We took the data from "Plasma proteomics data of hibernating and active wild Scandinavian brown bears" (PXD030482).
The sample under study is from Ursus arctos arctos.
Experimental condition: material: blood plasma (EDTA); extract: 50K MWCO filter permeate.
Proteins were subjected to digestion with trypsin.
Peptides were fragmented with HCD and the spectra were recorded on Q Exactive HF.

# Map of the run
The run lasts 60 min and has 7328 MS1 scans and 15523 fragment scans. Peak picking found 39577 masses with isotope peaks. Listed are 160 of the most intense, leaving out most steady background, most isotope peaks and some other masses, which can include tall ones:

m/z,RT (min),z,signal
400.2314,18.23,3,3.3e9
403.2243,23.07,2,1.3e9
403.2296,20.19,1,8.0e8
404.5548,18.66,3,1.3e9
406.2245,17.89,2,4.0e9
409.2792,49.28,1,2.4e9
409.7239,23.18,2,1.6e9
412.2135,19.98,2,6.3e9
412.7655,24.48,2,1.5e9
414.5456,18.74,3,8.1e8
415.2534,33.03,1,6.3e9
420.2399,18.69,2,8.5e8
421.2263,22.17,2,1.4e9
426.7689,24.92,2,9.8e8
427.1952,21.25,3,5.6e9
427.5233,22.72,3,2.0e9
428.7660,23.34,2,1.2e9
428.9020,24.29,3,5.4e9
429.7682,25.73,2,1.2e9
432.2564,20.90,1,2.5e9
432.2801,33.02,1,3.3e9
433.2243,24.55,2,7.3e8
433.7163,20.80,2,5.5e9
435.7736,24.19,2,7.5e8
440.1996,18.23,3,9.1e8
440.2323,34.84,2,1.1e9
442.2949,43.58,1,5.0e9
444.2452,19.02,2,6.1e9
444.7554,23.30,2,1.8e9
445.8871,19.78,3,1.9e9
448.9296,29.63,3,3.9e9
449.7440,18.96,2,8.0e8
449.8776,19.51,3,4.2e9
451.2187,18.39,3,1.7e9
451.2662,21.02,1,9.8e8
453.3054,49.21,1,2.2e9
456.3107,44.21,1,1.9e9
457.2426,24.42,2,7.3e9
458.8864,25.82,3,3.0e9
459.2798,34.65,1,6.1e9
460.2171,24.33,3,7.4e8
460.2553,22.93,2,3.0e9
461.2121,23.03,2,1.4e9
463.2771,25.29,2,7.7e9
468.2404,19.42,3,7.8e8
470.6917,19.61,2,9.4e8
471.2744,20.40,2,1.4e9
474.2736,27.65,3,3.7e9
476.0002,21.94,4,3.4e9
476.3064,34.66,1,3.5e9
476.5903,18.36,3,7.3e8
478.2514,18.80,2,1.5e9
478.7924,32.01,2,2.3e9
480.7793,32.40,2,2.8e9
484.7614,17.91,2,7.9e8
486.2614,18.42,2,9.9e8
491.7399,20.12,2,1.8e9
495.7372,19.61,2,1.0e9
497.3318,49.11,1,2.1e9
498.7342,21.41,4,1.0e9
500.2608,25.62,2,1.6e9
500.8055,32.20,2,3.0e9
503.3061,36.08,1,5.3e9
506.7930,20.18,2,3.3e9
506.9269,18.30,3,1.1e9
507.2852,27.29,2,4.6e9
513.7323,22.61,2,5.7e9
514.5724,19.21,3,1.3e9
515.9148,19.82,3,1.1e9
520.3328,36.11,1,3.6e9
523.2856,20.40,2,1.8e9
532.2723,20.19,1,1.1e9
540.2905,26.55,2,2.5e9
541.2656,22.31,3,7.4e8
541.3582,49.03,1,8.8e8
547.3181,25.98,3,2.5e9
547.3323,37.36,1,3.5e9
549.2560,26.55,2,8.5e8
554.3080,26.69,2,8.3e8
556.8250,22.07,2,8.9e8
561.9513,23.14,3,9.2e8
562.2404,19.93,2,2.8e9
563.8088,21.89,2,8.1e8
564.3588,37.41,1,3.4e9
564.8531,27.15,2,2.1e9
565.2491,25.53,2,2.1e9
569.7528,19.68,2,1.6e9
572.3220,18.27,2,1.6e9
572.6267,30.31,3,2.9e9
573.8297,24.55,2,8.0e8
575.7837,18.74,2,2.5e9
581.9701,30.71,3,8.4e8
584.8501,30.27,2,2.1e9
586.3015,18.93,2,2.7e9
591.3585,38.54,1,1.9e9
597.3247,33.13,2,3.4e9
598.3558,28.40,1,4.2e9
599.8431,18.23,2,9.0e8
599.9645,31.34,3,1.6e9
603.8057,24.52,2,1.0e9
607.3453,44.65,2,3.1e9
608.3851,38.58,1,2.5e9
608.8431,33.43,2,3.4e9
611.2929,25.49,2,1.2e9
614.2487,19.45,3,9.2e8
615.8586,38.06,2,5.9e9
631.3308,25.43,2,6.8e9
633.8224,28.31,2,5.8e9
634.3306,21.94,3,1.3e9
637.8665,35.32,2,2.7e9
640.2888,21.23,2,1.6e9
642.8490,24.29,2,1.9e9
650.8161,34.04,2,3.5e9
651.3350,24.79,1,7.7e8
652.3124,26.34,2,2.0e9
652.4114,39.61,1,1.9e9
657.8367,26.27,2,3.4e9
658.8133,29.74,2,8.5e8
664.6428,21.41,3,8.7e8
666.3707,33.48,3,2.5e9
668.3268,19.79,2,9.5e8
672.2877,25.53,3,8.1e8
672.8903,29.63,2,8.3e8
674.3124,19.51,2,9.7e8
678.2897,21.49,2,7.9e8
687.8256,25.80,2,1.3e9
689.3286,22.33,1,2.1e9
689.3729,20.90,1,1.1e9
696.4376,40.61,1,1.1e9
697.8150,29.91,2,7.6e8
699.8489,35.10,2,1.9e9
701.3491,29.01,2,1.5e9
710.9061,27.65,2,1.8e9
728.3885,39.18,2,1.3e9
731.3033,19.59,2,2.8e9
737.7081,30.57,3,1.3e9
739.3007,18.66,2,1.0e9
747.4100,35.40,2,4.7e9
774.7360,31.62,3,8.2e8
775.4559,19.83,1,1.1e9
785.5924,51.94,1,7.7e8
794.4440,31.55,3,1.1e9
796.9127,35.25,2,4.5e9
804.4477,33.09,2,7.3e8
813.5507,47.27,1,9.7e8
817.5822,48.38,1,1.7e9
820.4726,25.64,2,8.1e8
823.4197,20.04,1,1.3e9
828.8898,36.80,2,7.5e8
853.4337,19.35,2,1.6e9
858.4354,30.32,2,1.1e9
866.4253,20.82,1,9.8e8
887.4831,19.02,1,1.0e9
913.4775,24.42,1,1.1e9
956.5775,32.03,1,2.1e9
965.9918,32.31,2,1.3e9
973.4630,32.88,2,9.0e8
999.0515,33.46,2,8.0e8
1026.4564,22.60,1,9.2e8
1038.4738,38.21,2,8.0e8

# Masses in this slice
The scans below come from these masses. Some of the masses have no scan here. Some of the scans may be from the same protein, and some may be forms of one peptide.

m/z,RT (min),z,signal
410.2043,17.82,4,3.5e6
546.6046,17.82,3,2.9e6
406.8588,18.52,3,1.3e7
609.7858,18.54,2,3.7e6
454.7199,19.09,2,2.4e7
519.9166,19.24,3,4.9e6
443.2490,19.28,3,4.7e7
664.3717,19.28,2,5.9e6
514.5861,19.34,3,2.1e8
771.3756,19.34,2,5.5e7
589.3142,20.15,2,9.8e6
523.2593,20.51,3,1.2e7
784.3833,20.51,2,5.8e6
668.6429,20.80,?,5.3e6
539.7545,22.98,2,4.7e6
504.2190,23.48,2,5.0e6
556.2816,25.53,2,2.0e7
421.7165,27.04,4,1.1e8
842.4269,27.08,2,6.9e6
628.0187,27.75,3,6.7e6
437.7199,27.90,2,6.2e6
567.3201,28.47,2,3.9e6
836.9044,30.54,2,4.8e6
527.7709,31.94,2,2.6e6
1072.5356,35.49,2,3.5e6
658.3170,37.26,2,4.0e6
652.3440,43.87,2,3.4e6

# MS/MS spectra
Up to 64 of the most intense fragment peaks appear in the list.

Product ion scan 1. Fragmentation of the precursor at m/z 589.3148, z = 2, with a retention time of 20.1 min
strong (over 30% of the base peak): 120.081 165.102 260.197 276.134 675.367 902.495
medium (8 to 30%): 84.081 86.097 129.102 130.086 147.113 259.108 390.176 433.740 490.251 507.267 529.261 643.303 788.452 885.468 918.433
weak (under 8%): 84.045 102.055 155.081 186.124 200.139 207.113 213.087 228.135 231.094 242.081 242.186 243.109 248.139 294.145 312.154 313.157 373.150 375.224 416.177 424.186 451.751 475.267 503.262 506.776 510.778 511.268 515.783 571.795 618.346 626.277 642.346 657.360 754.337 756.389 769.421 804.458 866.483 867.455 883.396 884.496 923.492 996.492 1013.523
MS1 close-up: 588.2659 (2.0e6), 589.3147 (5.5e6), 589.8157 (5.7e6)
Sequences that fit:
- FQNLGKDDLK (confident, 99%)
From: Afamin (AFM, A0A452RML3, Ursus americanus)
Fragment ions: y1 at 147.113, y2 at 260.197, y3 at 375.224, y4 at 490.251, y5 at 618.346, y6 at 675.367, y7 at 788.452, y8 at 902.495, y8++ at 451.751, y9++ at 515.783, b2 at 276.134, b3 at 390.176, b4 at 503.262, b8 at 918.433, y1-H2O at 129.102, y1-NH3 at 130.086, y2-H2O at 242.186, y6-H2O at 657.360, y8-NH3 at 885.468, y9-H2O++ at 506.776, y9-NH3++ at 507.267, b2-NH3 at 259.108, b3-NH3 at 373.150, a2 at 248.139, a4 at 475.267, int(GK) at 186.124, int(NL-CO) at 200.139, int(NL) at 228.135, int(QN) at 243.109, int(GKDD) at 416.177, immonium Q-NH3 at 84.045, immonium K-NH3 at 84.081, immonium L/I at 86.097, immonium F at 120.081

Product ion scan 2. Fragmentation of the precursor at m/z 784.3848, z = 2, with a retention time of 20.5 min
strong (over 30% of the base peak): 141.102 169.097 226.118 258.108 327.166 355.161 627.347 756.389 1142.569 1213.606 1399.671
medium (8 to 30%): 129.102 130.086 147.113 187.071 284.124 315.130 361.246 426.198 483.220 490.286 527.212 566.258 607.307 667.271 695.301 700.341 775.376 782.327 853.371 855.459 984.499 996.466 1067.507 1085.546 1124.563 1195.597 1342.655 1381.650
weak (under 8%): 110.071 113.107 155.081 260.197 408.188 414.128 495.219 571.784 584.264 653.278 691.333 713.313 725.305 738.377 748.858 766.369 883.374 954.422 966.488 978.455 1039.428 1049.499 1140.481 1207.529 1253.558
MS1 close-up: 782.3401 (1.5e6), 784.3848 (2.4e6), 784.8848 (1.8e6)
Sequences that fit:
- (+26)-AAGEAGTEVEHETLK (probable, 85%)
From: Fibrinogen alpha chain (A0A452RFM8, Ursus americanus)
Fragment ions: y1 at 147.113, y2 at 260.197, y3 at 361.246, y4 at 490.286, y5 at 627.347, y6 at 756.389, y7 at 855.459, y8 at 984.499, y9 at 1085.546, y10 at 1142.569, y10++ at 571.784, y11 at 1213.606, y11++ at 607.307, y12 at 1342.655, y13 at 1399.671, y13++ at 700.341, b2 at 169.097, b3 at 226.118, b4 at 355.161, b5 at 426.198, b6 at 483.220, b7 at 584.264, b8 at 713.313, b12 at 1207.529, y1-H2O at 129.102, y1-NH3 at 130.086, y6-H2O at 738.377, y8-H2O at 966.488, y10-H2O at 1124.563, y11-H2O at 1195.597, y13-H2O at 1381.650, y13-H2O++ at 691.333, b5-H2O at 408.188, b7-H2O at 566.258, b8-H2O at 695.301, a2 at 141.102, a4 at 327.166, precursor-H2O++ at 775.376, int(GE) at 187.071, int(AGE) at 258.108, int(GEAG) at 315.130, int(EVEH) at 495.219, immonium H at 110.071

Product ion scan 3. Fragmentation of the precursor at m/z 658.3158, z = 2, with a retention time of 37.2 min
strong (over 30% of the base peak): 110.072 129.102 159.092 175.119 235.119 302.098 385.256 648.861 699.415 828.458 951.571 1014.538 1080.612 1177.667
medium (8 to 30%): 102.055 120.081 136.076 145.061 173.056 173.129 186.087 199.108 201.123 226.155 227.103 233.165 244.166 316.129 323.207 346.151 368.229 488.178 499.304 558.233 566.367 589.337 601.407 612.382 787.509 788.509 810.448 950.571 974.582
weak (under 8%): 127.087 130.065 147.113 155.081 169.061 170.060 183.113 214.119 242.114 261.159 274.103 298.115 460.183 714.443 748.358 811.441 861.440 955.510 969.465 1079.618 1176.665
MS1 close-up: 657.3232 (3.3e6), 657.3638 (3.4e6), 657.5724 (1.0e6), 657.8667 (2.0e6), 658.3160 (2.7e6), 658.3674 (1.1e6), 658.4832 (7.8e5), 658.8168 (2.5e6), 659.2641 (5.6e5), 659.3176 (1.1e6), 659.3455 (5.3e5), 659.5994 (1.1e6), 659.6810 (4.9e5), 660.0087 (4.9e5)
Sequences that fit:
- N(deam)GEWESLNPLR (confident, 98%)
From: Complement factor H (CFH, A0A452TEI1, Ursus maritimus)
Fragment ions: y1 at 175.119, y3 at 385.256, y4 at 499.304, y5 at 612.382, y6 at 699.415, y7 at 828.458, y8 at 1014.538, b2 at 173.056, b3 at 302.098, b4 at 488.178, y3-NH3 at 368.229, y7-H2O at 810.448, a2 at 145.061, a3 at 274.103, a4 at 460.183, immonium E at 102.055, immonium W at 159.092

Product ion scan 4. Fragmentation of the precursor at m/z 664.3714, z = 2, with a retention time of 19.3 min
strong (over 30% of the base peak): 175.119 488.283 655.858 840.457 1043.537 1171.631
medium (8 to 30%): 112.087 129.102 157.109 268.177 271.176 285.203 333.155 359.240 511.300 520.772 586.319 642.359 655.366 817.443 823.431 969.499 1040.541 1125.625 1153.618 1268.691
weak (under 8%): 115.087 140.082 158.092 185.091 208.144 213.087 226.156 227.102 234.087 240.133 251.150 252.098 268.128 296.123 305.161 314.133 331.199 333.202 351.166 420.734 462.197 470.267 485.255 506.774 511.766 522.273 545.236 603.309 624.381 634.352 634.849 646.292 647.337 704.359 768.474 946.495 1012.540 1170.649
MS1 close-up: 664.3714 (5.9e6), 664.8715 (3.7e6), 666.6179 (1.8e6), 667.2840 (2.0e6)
Sequences that fit:
- RKPELTDEALR (confident, 99%)
From: Afamin (AFM, A0A452RML3, Ursus americanus)
Fragment ions: y1 at 175.119, y3 at 359.240, y4 at 488.283, y5 at 603.309, y6 at 704.359, y7 at 817.443, y9 at 1043.537, y9++ at 522.273, y10 at 1171.631, y10++ at 586.319, b2 at 285.203, b4 at 511.300, b5 at 624.381, b7 at 840.457, b7++ at 420.734, b8 at 969.499, b8++ at 485.255, b9 at 1040.541, b9++ at 520.772, b10 at 1153.618, y1-H2O at 157.109, y1-NH3 at 158.092, y2-NH3 at 271.176, y4-H2O at 470.267, b2-NH3 at 268.177, b7-NH3 at 823.431, b9-H2O++ at 511.766, a9 at 1012.540, a10 at 1125.625, precursor-H2O++ at 655.366, precursor-NH3++ at 655.858, int(KP) at 226.156, int(PE) at 227.102, immonium R-NH3 at 112.087

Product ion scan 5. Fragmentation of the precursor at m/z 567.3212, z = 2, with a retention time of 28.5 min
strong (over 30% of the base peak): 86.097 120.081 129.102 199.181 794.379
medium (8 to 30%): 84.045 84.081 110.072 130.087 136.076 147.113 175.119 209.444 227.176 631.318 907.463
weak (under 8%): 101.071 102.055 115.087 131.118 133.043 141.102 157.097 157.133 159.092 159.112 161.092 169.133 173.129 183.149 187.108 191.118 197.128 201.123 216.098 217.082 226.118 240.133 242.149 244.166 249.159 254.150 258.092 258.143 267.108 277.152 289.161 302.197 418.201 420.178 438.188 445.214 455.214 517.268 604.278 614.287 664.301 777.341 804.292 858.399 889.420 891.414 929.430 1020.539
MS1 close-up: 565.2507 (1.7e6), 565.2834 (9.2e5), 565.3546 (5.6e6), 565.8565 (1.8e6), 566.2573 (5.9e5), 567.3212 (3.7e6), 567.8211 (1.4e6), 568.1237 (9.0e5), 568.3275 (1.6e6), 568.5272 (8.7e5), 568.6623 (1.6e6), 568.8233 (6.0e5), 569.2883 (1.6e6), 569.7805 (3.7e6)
Sequences that fit:
- LLIYNVENR (likely, 75%)
Fragment ions: y1 at 175.119, y2 at 289.161, y3 at 418.201, y4 at 517.268, y5 at 631.318, y6 at 794.379, y7 at 907.463, y8 at 1020.539, b2 at 227.176, y5-NH3 at 614.287, y6-NH3 at 777.341, a2 at 199.181, int(IY-CO) at 249.159, int(IY) at 277.152, immonium E-H2O at 84.045, immonium L/I at 86.097, immonium E at 102.055, immonium Y at 136.076

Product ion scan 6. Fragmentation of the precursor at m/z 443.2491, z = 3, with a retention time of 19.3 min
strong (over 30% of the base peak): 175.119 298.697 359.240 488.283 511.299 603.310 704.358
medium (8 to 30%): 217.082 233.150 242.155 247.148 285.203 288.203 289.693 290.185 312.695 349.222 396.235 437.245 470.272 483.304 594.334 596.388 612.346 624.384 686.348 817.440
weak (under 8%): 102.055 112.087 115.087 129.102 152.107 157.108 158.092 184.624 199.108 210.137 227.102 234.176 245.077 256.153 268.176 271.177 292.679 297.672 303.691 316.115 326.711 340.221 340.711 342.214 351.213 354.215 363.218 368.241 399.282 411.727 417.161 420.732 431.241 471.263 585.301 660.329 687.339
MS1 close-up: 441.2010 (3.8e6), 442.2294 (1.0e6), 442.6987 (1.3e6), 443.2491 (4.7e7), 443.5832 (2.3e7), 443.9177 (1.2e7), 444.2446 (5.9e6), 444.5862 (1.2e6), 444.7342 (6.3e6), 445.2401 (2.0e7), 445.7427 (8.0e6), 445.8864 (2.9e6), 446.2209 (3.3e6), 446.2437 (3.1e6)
The same neutral mass as scan 4, in a different charge state and at about the same time. Shared peaks include scan 4's b5, b7++, y1, y3, y4, y5, y6 and y7.
Sequences that fit:
- RKPELTDEALR (confident, 99%)
From: Afamin (AFM, A0A452RML3, Ursus americanus)
Fragment ions: y1 at 175.119, y2 at 288.203, y3 at 359.240, y4 at 488.283, y5 at 603.310, y6 at 704.358, y7 at 817.440, b2 at 285.203, b4 at 511.299, b4++ at 256.153, b5 at 624.384, b5++ at 312.695, b6++ at 363.218, b7++ at 420.732, y1-H2O at 157.108, y1-NH3 at 158.092, y2-NH3 at 271.177, y3-NH3 at 342.214, y4-H2O at 470.272, y5-H2O at 585.301, y6-H2O at 686.348, b2-NH3 at 268.176, b4-H2O++ at 247.148, b5-H2O++ at 303.691, b6-H2O++ at 354.215, b7-H2O++ at 411.727, a4 at 483.304, a5 at 596.388, precursor-H2O+++ at 437.245, int(PE-CO) at 199.108, int(TD) at 217.082, int(PE) at 227.102, int(DE) at 245.077, int(DEA) at 316.115, int(TDEA) at 417.161, immonium E at 102.055, immonium R-NH3 at 112.087

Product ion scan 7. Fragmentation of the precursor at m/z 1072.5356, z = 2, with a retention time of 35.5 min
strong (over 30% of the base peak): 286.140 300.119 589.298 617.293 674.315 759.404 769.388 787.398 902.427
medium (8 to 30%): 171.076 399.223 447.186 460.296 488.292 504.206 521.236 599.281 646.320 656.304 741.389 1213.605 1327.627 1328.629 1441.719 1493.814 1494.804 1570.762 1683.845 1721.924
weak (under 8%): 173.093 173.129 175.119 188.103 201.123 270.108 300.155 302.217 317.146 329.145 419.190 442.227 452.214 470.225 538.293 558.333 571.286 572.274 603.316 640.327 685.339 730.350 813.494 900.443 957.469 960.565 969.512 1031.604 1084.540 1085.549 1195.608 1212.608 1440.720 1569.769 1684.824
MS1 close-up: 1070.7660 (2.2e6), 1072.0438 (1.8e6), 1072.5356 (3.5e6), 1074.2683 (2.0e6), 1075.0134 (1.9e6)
Sequences that fit:
- LSSTALELDQDYTFGQVVR at M+2 (likely, 80%)
- LSSTALELDQ(deam)DYTFGQVVR at M+1 (unlikely, 10%)
The extra dalton could be deamidation or an isotope peak.
From: Complement factor H (CFH, A0A452TEI1, Ursus maritimus)
Fragment ions, assuming the first: y1 at 175.119, y5 at 558.333, y8 at 969.512, y9 at 1084.540, y10 at 1212.608, y11 at 1327.627, y12 at 1440.720, y13 at 1569.769, b2 at 201.123, b5-H2O at 442.227, a2 at 173.129, y9 iso1 at 1085.549, y10 iso1 at 1213.605, y11 iso1 at 1328.629, y12 iso1 at 1441.719, y13 iso1 at 1570.762

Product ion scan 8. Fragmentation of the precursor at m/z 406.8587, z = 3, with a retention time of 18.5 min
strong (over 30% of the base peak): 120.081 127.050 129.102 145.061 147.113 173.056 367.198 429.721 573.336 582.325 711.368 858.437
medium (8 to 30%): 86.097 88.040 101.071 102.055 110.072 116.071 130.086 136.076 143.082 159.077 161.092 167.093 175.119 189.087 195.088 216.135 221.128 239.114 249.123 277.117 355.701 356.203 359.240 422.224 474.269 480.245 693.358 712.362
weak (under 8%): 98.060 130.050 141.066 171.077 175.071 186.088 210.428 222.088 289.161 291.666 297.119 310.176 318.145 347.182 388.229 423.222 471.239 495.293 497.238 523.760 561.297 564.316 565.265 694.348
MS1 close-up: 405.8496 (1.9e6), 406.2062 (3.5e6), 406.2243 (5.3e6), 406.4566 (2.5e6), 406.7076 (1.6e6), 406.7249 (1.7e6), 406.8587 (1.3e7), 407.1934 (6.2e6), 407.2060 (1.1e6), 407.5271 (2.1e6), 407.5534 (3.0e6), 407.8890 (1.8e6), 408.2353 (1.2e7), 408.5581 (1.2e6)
Sequences that fit:
- GDSTFESKGYK (confident, 99%)
From: Fibrinogen alpha chain (A0A452RFM8, Ursus americanus)
Fragment ions: y1 at 147.113, y2 at 310.176, y3 at 367.198, y4 at 495.293, y5 at 582.325, y5++ at 291.666, y6 at 711.368, y7 at 858.437, y7++ at 429.721, y8++ at 480.245, y9++ at 523.760, b2 at 173.056, y1-H2O at 129.102, y1-NH3 at 130.086, y5-H2O at 564.316, y6-H2O at 693.358, y6-H2O++ at 347.182, y8-H2O++ at 471.239, a2 at 145.061, int(ST-CO) at 161.092, int(ST-H2O) at 171.077, int(ST) at 189.087, int(SK) at 216.135, int(TF-CO) at 221.128, int(TF) at 249.123, int(FE) at 277.117, immonium D at 88.040, immonium E at 102.055, immonium F at 120.081, immonium Y at 136.076

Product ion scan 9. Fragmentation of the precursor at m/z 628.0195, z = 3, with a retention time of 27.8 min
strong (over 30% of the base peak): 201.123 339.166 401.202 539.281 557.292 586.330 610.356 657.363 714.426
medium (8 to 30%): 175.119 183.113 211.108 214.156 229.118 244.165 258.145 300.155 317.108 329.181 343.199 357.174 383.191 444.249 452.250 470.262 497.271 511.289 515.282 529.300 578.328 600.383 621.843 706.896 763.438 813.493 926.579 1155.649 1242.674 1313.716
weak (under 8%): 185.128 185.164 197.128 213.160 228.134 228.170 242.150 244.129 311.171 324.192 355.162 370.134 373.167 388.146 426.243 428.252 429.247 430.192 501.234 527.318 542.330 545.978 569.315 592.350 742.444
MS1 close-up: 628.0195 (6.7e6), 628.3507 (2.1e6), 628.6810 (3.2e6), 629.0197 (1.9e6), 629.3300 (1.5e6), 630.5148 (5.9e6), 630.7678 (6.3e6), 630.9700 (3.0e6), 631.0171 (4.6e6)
Sequences that fit:
- EVQLVASGGDLVKPGGSLR (likely, 75%)
Fragment ions: y1 at 175.119, y6 at 586.330, y7 at 714.426, y8 at 813.493, y9 at 926.579, y12 at 1155.649, y12++ at 578.328, y13 at 1242.674, y13++ at 621.843, y14 at 1313.716, y14++ at 657.363, y15++ at 706.896, y16++ at 763.438, b2 at 229.118, b3 at 357.174, b4 at 470.262, b2-H2O at 211.108, b3-H2O at 339.166, b4-H2O at 452.250, a2 at 201.123, a3 at 329.181, int(LV-CO) at 185.164, int(LV) at 213.160, int(QL-CO) at 214.156, int(VQ) at 228.134, int(VK) at 228.170, int(QL) at 242.150, int(VAS) at 258.145, int(SGGD) at 317.108

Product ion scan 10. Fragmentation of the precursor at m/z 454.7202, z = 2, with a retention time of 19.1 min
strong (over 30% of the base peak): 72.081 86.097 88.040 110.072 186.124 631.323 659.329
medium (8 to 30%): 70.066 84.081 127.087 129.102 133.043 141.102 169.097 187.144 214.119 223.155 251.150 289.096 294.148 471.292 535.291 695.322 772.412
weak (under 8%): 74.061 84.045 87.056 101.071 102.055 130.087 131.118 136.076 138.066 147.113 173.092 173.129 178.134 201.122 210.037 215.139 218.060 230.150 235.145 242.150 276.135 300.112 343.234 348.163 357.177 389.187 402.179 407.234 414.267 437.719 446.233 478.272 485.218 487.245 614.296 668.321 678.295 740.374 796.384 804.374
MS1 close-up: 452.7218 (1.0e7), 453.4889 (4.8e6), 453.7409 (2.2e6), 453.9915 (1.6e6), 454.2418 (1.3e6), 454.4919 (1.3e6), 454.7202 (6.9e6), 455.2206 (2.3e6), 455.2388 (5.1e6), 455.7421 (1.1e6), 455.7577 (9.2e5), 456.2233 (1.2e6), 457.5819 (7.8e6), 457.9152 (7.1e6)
Sequences that fit:
- NVC(cam)GALM(ox)K (confident, 99%)
From: Afamin (AFM, A0A452RML3, Ursus americanus)
Fragment ions: y1 at 147.113, y2 at 294.148, y3 at 407.234, y4 at 478.272, y5 at 535.291, y6 at 695.322, y6++ at 348.163, b2 at 214.119, y1-H2O at 129.102, y1-NH3 at 130.087, y2-CH4SO at 230.150, y2-H2O at 276.135, y3-CH4SO at 343.234, y5-CH4SO at 471.292, y6-CH4SO at 631.323, y6-NH3 at 678.295, y7-NH3++ at 389.187, a1 at 87.056, a2 at 186.124, int(GAL) at 242.150, int(C(cam)GA) at 289.096, int(C(cam)GAL) at 402.179, immonium V at 72.081, immonium K-NH3 at 84.081, immonium L/I at 86.097, immonium C(cam) at 133.043

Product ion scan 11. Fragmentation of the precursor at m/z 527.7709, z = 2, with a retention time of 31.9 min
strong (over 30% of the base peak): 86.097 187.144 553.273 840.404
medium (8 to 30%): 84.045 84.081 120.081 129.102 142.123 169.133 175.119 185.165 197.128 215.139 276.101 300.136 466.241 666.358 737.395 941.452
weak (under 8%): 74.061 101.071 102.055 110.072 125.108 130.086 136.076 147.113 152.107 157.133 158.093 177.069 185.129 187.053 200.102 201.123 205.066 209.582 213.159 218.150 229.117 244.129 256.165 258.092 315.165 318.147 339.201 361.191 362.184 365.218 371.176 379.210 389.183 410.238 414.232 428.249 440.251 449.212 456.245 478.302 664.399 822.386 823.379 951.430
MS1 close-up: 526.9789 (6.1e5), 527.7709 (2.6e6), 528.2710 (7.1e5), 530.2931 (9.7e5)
Sequences that fit:
- LTCALSSGFR (confident, 99%)
From: Ig-like domain-containing protein (A0A452QFP0, Ursus americanus)
Fragment ions: y1 at 175.119, y3 at 379.210, y4 at 466.241, y5 at 553.273, y6 at 666.358, y7 at 737.395, y8 at 840.404, y9 at 941.452, b2 at 215.139, b3 at 318.147, b4 at 389.183, y1-NH3 at 158.093, y3-NH3 at 362.184, y4-NH3 at 449.212, y8-H2O at 822.386, y8-NH3 at 823.379, b2-H2O at 197.128, b3-H2O at 300.136, b4-H2O at 371.176, a2 at 187.144, a4 at 361.191, int(AL-CO) at 157.133, int(TC-CO) at 177.069, int(AL) at 185.129, int(TC-H2O) at 187.053, int(LS) at 201.123, int(TC) at 205.066, int(TCA-H2O) at 258.092, int(TCA) at 276.101, immonium T at 74.061, immonium L/I at 86.097, immonium F at 120.081

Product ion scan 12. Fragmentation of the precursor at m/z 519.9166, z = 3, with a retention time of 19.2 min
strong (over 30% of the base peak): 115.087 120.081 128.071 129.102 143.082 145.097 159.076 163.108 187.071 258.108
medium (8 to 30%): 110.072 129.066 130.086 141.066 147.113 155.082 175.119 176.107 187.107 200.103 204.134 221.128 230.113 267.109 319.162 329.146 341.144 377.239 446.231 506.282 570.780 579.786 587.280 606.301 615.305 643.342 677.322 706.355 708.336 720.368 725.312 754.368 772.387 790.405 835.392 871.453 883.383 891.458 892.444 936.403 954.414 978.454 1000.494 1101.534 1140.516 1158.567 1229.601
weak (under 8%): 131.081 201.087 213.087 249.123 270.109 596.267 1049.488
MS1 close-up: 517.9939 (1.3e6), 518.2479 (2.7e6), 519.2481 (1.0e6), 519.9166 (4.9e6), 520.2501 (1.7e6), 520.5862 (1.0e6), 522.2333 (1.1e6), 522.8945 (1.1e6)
Sequences that fit: unknown

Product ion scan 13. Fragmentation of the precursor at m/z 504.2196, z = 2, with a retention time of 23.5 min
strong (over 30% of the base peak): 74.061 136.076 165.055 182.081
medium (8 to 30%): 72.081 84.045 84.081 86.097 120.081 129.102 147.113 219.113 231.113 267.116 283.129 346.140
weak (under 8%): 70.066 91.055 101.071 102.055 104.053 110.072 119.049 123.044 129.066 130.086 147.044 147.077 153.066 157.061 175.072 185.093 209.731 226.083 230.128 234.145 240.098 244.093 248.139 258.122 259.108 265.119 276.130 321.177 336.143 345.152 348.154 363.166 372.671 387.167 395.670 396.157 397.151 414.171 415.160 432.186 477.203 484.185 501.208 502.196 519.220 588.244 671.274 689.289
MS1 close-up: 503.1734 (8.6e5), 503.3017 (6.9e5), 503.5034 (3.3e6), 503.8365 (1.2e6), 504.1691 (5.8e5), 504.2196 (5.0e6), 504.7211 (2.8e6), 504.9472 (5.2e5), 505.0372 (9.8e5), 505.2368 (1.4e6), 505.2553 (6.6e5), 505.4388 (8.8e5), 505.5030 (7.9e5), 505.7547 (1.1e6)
Sequences that fit:
- QFSSSSTTY (probable, 95%)
From: Fibrinogen alpha chain (A0A452RFM8, Ursus americanus)
Fragment ions: y1 at 182.081, y2 at 283.129, b2 at 276.130, b3 at 363.166, y2-H2O at 265.119, b2-H2O at 258.122, b2-NH3 at 259.108, b3-H2O at 345.152, b3-NH3 at 346.140, b4-H2O at 432.186, b5-H2O at 519.220, a1 at 101.071, a2 at 248.139, int(SS-CO) at 147.077, int(SS-H2O) at 157.061, int(SS) at 175.072, immonium T at 74.061, immonium Q-NH3 at 84.045, immonium F at 120.081, immonium Y at 136.076

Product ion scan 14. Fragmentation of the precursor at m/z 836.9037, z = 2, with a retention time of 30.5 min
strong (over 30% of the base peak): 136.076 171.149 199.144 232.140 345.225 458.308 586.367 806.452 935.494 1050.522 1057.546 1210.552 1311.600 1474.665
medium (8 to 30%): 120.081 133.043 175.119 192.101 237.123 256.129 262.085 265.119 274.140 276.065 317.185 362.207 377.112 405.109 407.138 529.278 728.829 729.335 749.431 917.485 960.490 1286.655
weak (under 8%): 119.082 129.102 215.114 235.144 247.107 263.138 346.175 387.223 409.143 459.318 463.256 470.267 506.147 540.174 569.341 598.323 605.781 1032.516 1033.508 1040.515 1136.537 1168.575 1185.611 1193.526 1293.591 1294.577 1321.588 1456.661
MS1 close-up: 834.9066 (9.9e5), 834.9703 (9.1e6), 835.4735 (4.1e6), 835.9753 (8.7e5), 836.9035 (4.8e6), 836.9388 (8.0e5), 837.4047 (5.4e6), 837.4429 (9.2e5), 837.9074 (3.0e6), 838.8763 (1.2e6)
Sequences that fit:
- VVYTC(cam)DEGYQLLGR (confident, 99%)
From: Complement factor H (CFH, A0A452TEI1, Ursus maritimus)
Fragment ions: y1 at 175.119, y2 at 232.140, y3 at 345.225, y4 at 458.308, y5 at 586.367, y6 at 749.431, y7 at 806.452, y8 at 935.494, y9 at 1050.522, y10 at 1210.552, y10++ at 605.781, y11 at 1311.600, y12 at 1474.665, b2 at 199.144, b3 at 362.207, b4 at 463.256, y2-NH3 at 215.114, y5-NH3 at 569.341, y8-H2O at 917.485, y9-H2O at 1032.516, y10-NH3 at 1193.526, y11-H2O at 1293.591, y11-NH3 at 1294.577, y12-H2O at 1456.661, y12-H2O++ at 728.829, a2 at 171.149, int(VY-CO) at 235.144, int(YT-CO) at 237.123, int(YT-H2O) at 247.107, int(TC(cam)) at 262.085, int(VY) at 263.138, int(YT) at 265.119, int(C(cam)D) at 276.065, int(TC(cam)D) at 377.112, int(C(cam)DE) at 405.109, int(YTC(cam)D) at 540.174, immonium C(cam) at 133.043, immonium Y at 136.076, y12-H2O++ iso1 at 729.335

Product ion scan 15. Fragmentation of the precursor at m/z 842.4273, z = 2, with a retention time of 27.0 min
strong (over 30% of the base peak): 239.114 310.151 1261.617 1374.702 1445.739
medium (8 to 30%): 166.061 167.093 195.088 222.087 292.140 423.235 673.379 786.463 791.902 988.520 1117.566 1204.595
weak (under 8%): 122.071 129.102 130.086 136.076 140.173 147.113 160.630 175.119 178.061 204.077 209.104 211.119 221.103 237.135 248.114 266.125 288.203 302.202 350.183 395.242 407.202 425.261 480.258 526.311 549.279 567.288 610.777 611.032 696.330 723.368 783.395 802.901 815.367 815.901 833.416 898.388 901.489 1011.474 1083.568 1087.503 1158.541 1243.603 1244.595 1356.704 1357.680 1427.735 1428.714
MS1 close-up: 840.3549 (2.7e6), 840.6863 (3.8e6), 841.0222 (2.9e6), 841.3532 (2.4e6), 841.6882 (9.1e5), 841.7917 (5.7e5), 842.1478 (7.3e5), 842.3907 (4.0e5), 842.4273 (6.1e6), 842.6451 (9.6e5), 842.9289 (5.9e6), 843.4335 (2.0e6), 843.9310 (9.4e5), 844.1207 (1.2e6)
Sequences that fit:
- THALGSESDIFTHLR (confident, 99%)
From: Fibrinogen alpha chain (A0A452RFM8, Ursus americanus)
Fragment ions: y1 at 175.119, y2 at 288.203, y3 at 425.261, y4 at 526.311, y5 at 673.379, y6 at 786.463, y7 at 901.489, y8 at 988.520, y9 at 1117.566, y10 at 1204.595, y11 at 1261.617, y12 at 1374.702, y13 at 1445.739, y13++ at 723.368, y14++ at 791.902, b2 at 239.114, b3 at 310.151, b4 at 423.235, b5 at 480.258, b6 at 567.288, b7 at 696.330, b9 at 898.388, b10 at 1011.474, b11 at 1158.541, y11-H2O at 1243.603, y11-NH3 at 1244.595, y12-NH3 at 1357.680, y13-H2O at 1427.735, y13-NH3 at 1428.714, y14-NH3++ at 783.395, b2-H2O at 221.103, b3-H2O at 292.140, b6-H2O at 549.279, a2 at 211.119, a4 at 395.242, precursor-H2O++ at 833.416, int(HA) at 209.104

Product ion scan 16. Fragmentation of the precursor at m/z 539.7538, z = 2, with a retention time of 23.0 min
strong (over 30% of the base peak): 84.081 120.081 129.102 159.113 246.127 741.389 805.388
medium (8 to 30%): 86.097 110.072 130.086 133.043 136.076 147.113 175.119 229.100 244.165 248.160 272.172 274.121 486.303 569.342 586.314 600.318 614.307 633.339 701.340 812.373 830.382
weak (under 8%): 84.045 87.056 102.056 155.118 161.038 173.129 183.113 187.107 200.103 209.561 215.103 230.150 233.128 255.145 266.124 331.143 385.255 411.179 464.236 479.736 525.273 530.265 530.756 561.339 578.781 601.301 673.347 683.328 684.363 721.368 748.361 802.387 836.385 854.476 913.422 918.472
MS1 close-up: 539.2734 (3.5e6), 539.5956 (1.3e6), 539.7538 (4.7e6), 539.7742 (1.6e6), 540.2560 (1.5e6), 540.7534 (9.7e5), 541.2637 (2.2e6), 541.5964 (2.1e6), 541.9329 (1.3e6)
Sequences that fit:
- C(cam)LGDM(ox)TLPR (confident, 99%)
From: Afamin (AFM, A0A452RML3, Ursus americanus)
Fragment ions: y1 at 175.119, y2 at 272.172, y3 at 385.255, y4 at 486.303, y5 at 633.339, y6 at 748.361, y7 at 805.388, y8 at 918.472, b2 at 274.121, b3 at 331.143, y2-NH3 at 255.145, y5-CH4SO at 569.342, y6-CH4SO at 684.363, y7-CH4SO at 741.389, y8-CH4SO at 854.476, a1 at 133.043, a2 at 246.127, immonium L/I at 86.097

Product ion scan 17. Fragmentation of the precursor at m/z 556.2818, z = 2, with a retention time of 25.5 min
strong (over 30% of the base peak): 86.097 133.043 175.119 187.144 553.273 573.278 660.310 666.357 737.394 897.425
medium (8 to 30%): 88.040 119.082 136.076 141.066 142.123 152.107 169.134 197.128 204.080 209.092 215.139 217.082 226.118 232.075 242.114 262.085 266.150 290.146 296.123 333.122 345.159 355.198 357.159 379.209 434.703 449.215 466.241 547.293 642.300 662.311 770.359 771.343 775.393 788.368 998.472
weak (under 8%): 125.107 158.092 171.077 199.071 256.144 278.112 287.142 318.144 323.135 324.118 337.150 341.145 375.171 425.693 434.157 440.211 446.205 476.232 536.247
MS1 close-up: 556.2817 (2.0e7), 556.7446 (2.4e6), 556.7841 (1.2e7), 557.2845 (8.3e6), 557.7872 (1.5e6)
Relative to scan 11, this peptide measures about 57.02 Da heavier. The peaks in common include that scan's b2, y1, y3, y4, y5, y6 and y7. Shifted by that mass: that scan's b3 to 375.171, b4 to 446.205, y8 to 897.425, y9 to 998.472.
Sequences that fit:
- LTC(cam)ALSSGFR (confident, 99%)
From: Ig-like domain-containing protein (A0A452QFP0, Ursus americanus)
Fragment ions: y1 at 175.119, y3 at 379.209, y4 at 466.241, y5 at 553.273, y6 at 666.357, y7 at 737.394, y8 at 897.425, y8++ at 449.215, y9 at 998.472, b2 at 215.139, b3 at 375.171, b4 at 446.205, y1-NH3 at 158.092, y5-NH3 at 536.247, y8-H2O++ at 440.211, b2-H2O at 197.128, b3-H2O at 357.159, a2 at 187.144, int(C(cam)A-CO) at 204.080, int(C(cam)A) at 232.075, int(TC(cam)) at 262.085, int(TC(cam)A) at 333.122, int(C(cam)AL) at 345.159, immonium L/I at 86.097, immonium C(cam) at 133.043

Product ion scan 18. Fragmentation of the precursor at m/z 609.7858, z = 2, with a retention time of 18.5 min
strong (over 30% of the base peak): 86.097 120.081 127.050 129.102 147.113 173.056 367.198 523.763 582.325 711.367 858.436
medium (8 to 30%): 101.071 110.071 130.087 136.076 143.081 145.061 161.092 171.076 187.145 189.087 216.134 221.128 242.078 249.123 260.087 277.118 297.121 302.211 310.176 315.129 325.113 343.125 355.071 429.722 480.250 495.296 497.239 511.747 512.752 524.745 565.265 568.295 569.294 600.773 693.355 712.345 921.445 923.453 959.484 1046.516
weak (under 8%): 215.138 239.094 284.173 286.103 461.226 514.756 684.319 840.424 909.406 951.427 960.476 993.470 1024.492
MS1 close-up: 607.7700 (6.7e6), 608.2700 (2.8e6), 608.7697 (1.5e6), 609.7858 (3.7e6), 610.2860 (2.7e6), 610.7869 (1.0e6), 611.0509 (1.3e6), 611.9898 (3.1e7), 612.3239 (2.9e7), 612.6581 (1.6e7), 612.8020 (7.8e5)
Same neutral mass as scan 8, at another charge and at about the same time. Recurring here: that scan's y3, y4, y5, y6, y7, y7++, y8++ and y9++.
Sequences that fit:
- GDSTFESKGYK (confident, 99%)
From: Fibrinogen alpha chain (A0A452RFM8, Ursus americanus)
Fragment ions: y1 at 147.113, y2 at 310.176, y3 at 367.198, y4 at 495.296, y5 at 582.325, y6 at 711.367, y7 at 858.436, y7++ at 429.722, y8 at 959.484, y8++ at 480.250, y9 at 1046.516, y9++ at 523.763, b2 at 173.056, b3 at 260.087, y1-H2O at 129.102, y1-NH3 at 130.087, y6-H2O at 693.355, y7-H2O at 840.424, y9-H2O++ at 514.756, b3-H2O at 242.078, b4-H2O at 343.125, a2 at 145.061, int(ST-CO) at 161.092, int(ST-H2O) at 171.076, int(ST) at 189.087, int(SK) at 216.134, int(TF-CO) at 221.128, int(TF) at 249.123, int(FE) at 277.118, immonium F at 120.081, immonium Y at 136.076

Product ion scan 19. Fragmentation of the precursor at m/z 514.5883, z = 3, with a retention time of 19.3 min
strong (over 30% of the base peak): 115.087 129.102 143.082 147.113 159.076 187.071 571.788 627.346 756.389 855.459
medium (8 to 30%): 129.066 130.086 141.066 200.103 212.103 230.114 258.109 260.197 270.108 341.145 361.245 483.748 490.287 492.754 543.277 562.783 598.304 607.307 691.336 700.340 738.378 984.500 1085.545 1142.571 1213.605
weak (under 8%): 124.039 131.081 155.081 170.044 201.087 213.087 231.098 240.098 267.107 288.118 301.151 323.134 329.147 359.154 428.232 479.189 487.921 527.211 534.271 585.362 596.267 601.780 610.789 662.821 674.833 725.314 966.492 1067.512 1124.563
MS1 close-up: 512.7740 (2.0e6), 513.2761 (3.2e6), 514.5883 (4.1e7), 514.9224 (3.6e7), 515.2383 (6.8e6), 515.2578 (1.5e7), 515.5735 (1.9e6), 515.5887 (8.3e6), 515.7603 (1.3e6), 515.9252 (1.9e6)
Against scan 2, this peptide measures about 26.01 Da lighter. The peaks in common include that scan's y7, y8, y9, y10, y10++, y11, y11++ and y13++. Shifted by that mass: scan 2's b2 to 143.082, b3 to 200.103, b4 to 329.147.
Sequences that fit:
- AAGEAGTEVEHETLK (confident, 99%)
From: Fibrinogen alpha chain (A0A452RFM8, Ursus americanus)
Fragment ions: y1 at 147.113, y2 at 260.197, y3 at 361.245, y4 at 490.287, y5 at 627.346, y6 at 756.389, y7 at 855.459, y7++ at 428.232, y8 at 984.500, y8++ at 492.754, y9 at 1085.545, y9++ at 543.277, y10 at 1142.571, y10++ at 571.788, y11 at 1213.605, y11++ at 607.307, y13++ at 700.340, b2 at 143.082, b3 at 200.103, b4 at 329.147, y1-H2O at 129.102, y1-NH3 at 130.086, y6-H2O at 738.378, y8-H2O at 966.492, y8-H2O++ at 483.748, y9-H2O++ at 534.271, y10-H2O at 1124.563, y10-H2O++ at 562.783, y11-H2O++ at 598.304, y12-H2O++ at 662.821, y13-H2O++ at 691.336, a2 at 115.087, a4 at 301.151, int(AG) at 129.066, int(GT-CO) at 131.081, int(GT-H2O) at 141.066, int(GT) at 159.076, int(GE) at 187.071, int(EA) at 201.087, int(AGT-H2O) at 212.103, int(TE-H2O) at 213.087, int(AGT) at 230.114, int(TE) at 231.098, int(AGE-H2O) at 240.098, int(AGE) at 258.109, int(EH) at 267.107, int(GTE-H2O) at 270.108, int(GTE) at 288.118, int(EAGT) at 359.154

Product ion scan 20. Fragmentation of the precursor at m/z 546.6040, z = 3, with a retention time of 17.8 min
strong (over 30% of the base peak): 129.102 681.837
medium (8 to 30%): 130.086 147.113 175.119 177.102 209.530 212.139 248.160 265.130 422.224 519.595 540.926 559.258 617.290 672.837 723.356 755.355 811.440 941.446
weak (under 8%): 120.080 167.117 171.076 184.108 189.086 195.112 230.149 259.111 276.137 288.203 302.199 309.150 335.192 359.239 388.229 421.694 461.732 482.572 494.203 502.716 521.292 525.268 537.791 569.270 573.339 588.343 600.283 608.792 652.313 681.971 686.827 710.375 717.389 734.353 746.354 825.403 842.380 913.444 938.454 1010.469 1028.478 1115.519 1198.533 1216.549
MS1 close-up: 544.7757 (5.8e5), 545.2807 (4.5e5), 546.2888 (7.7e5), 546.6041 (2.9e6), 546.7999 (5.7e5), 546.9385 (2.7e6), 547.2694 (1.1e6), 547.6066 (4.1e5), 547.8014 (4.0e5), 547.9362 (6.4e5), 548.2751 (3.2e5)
Sequences that fit:
- KM(ox)PERGEC(cam)IVSSTK (confident, 99%)
From: Afamin (AFM, A0A452RML3, Ursus americanus)
Fragment ions: y1 at 147.113, y2 at 248.160, y3 at 335.192, y4 at 422.224, y5 at 521.292, y12++ at 681.837, y13++ at 755.355, b2 at 276.137, b8++ at 502.716, b9++ at 559.258, b10++ at 608.792, b11++ at 652.313, b13++ at 746.354, y1-H2O at 129.102, y1-NH3 at 130.086, y2-H2O at 230.149, y12-H2O++ at 672.837, y13-CH4SO++ at 723.356, b2-CH4SO at 212.139, b2-NH3 at 259.111, b8-NH3++ at 494.203, b10-NH3++ at 600.283, b12-H2O++ at 686.827, precursor-CH4SO+++ at 525.268, precursor-NH3+++ at 540.926, int(ST-H2O) at 171.076, int(ST) at 189.086, int(PERGE) at 569.270

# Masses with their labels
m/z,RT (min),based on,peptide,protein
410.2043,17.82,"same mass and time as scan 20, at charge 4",KM(ox)PERGEC(cam)IVSSTK,AFM
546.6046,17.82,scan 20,KM(ox)PERGEC(cam)IVSSTK,AFM
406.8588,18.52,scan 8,GDSTFESKGYK,Fibrinogen alpha chain (A0A452RFM8)
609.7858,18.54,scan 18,GDSTFESKGYK,Fibrinogen alpha chain (A0A452RFM8)
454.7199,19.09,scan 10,NVC(cam)GALM(ox)K,AFM
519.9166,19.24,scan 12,unknown,-
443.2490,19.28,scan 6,RKPELTDEALR,AFM
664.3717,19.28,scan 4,RKPELTDEALR,AFM
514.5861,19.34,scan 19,AAGEAGTEVEHETLK,Fibrinogen alpha chain (A0A452RFM8)
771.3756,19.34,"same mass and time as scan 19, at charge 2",AAGEAGTEVEHETLK,Fibrinogen alpha chain (A0A452RFM8)
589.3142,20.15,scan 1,FQNLGKDDLK,AFM
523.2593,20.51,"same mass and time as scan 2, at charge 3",(+26)-AAGEAGTEVEHETLK,Fibrinogen alpha chain (A0A452RFM8)
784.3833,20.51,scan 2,(+26)-AAGEAGTEVEHETLK,Fibrinogen alpha chain (A0A452RFM8)
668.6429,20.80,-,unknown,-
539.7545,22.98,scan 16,C(cam)LGDM(ox)TLPR,AFM
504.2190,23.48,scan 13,QFSSSSTTY,Fibrinogen alpha chain (A0A452RFM8)
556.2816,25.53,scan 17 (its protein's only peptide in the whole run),LTC(cam)ALSSGFR,Ig-like domain-containing protein (A0A452QFP0) (rests on one peptide)
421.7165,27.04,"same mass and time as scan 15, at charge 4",THALGSESDIFTHLR,Fibrinogen alpha chain (A0A452RFM8)
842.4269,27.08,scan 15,THALGSESDIFTHLR,Fibrinogen alpha chain (A0A452RFM8)
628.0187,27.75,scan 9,EVQLVASGGDLVKPGGSLR (uncertain),-
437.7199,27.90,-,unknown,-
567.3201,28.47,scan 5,LLIYNVENR (uncertain),-
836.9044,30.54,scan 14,VVYTC(cam)DEGYQLLGR,CFH
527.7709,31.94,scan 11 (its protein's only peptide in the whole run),LTCALSSGFR,Ig-like domain-containing protein (A0A452QFP0) (rests on one peptide)
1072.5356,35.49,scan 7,LSSTALELDQDYTFGQVVR at M+2 (uncertain),CFH
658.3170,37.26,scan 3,N(deam)GEWESLNPLR,CFH
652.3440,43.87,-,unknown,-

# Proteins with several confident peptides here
- Scans 1, 4, 6, 10, 16 and 20: 5 peptides of Afamin (AFM, A0A452RML3, Ursus americanus). These scans cover residues 77-85, 222-229, 306-319, 419-428 and 557-567 of its 604 residues.
- Scans 2, 8, 13, 15, 18 and 19: 4 peptides of Fibrinogen alpha chain (A0A452RFM8, Ursus americanus). These scans cover residues 740-754, 770-778 and 781-806 of its 1064 residues.
- Scans 3, 7 and 14: 3 peptides of Complement factor H (CFH, A0A452TEI1, Ursus maritimus). These scans cover residues 64-74, 106-119 and 153-171 of its 1143 residues.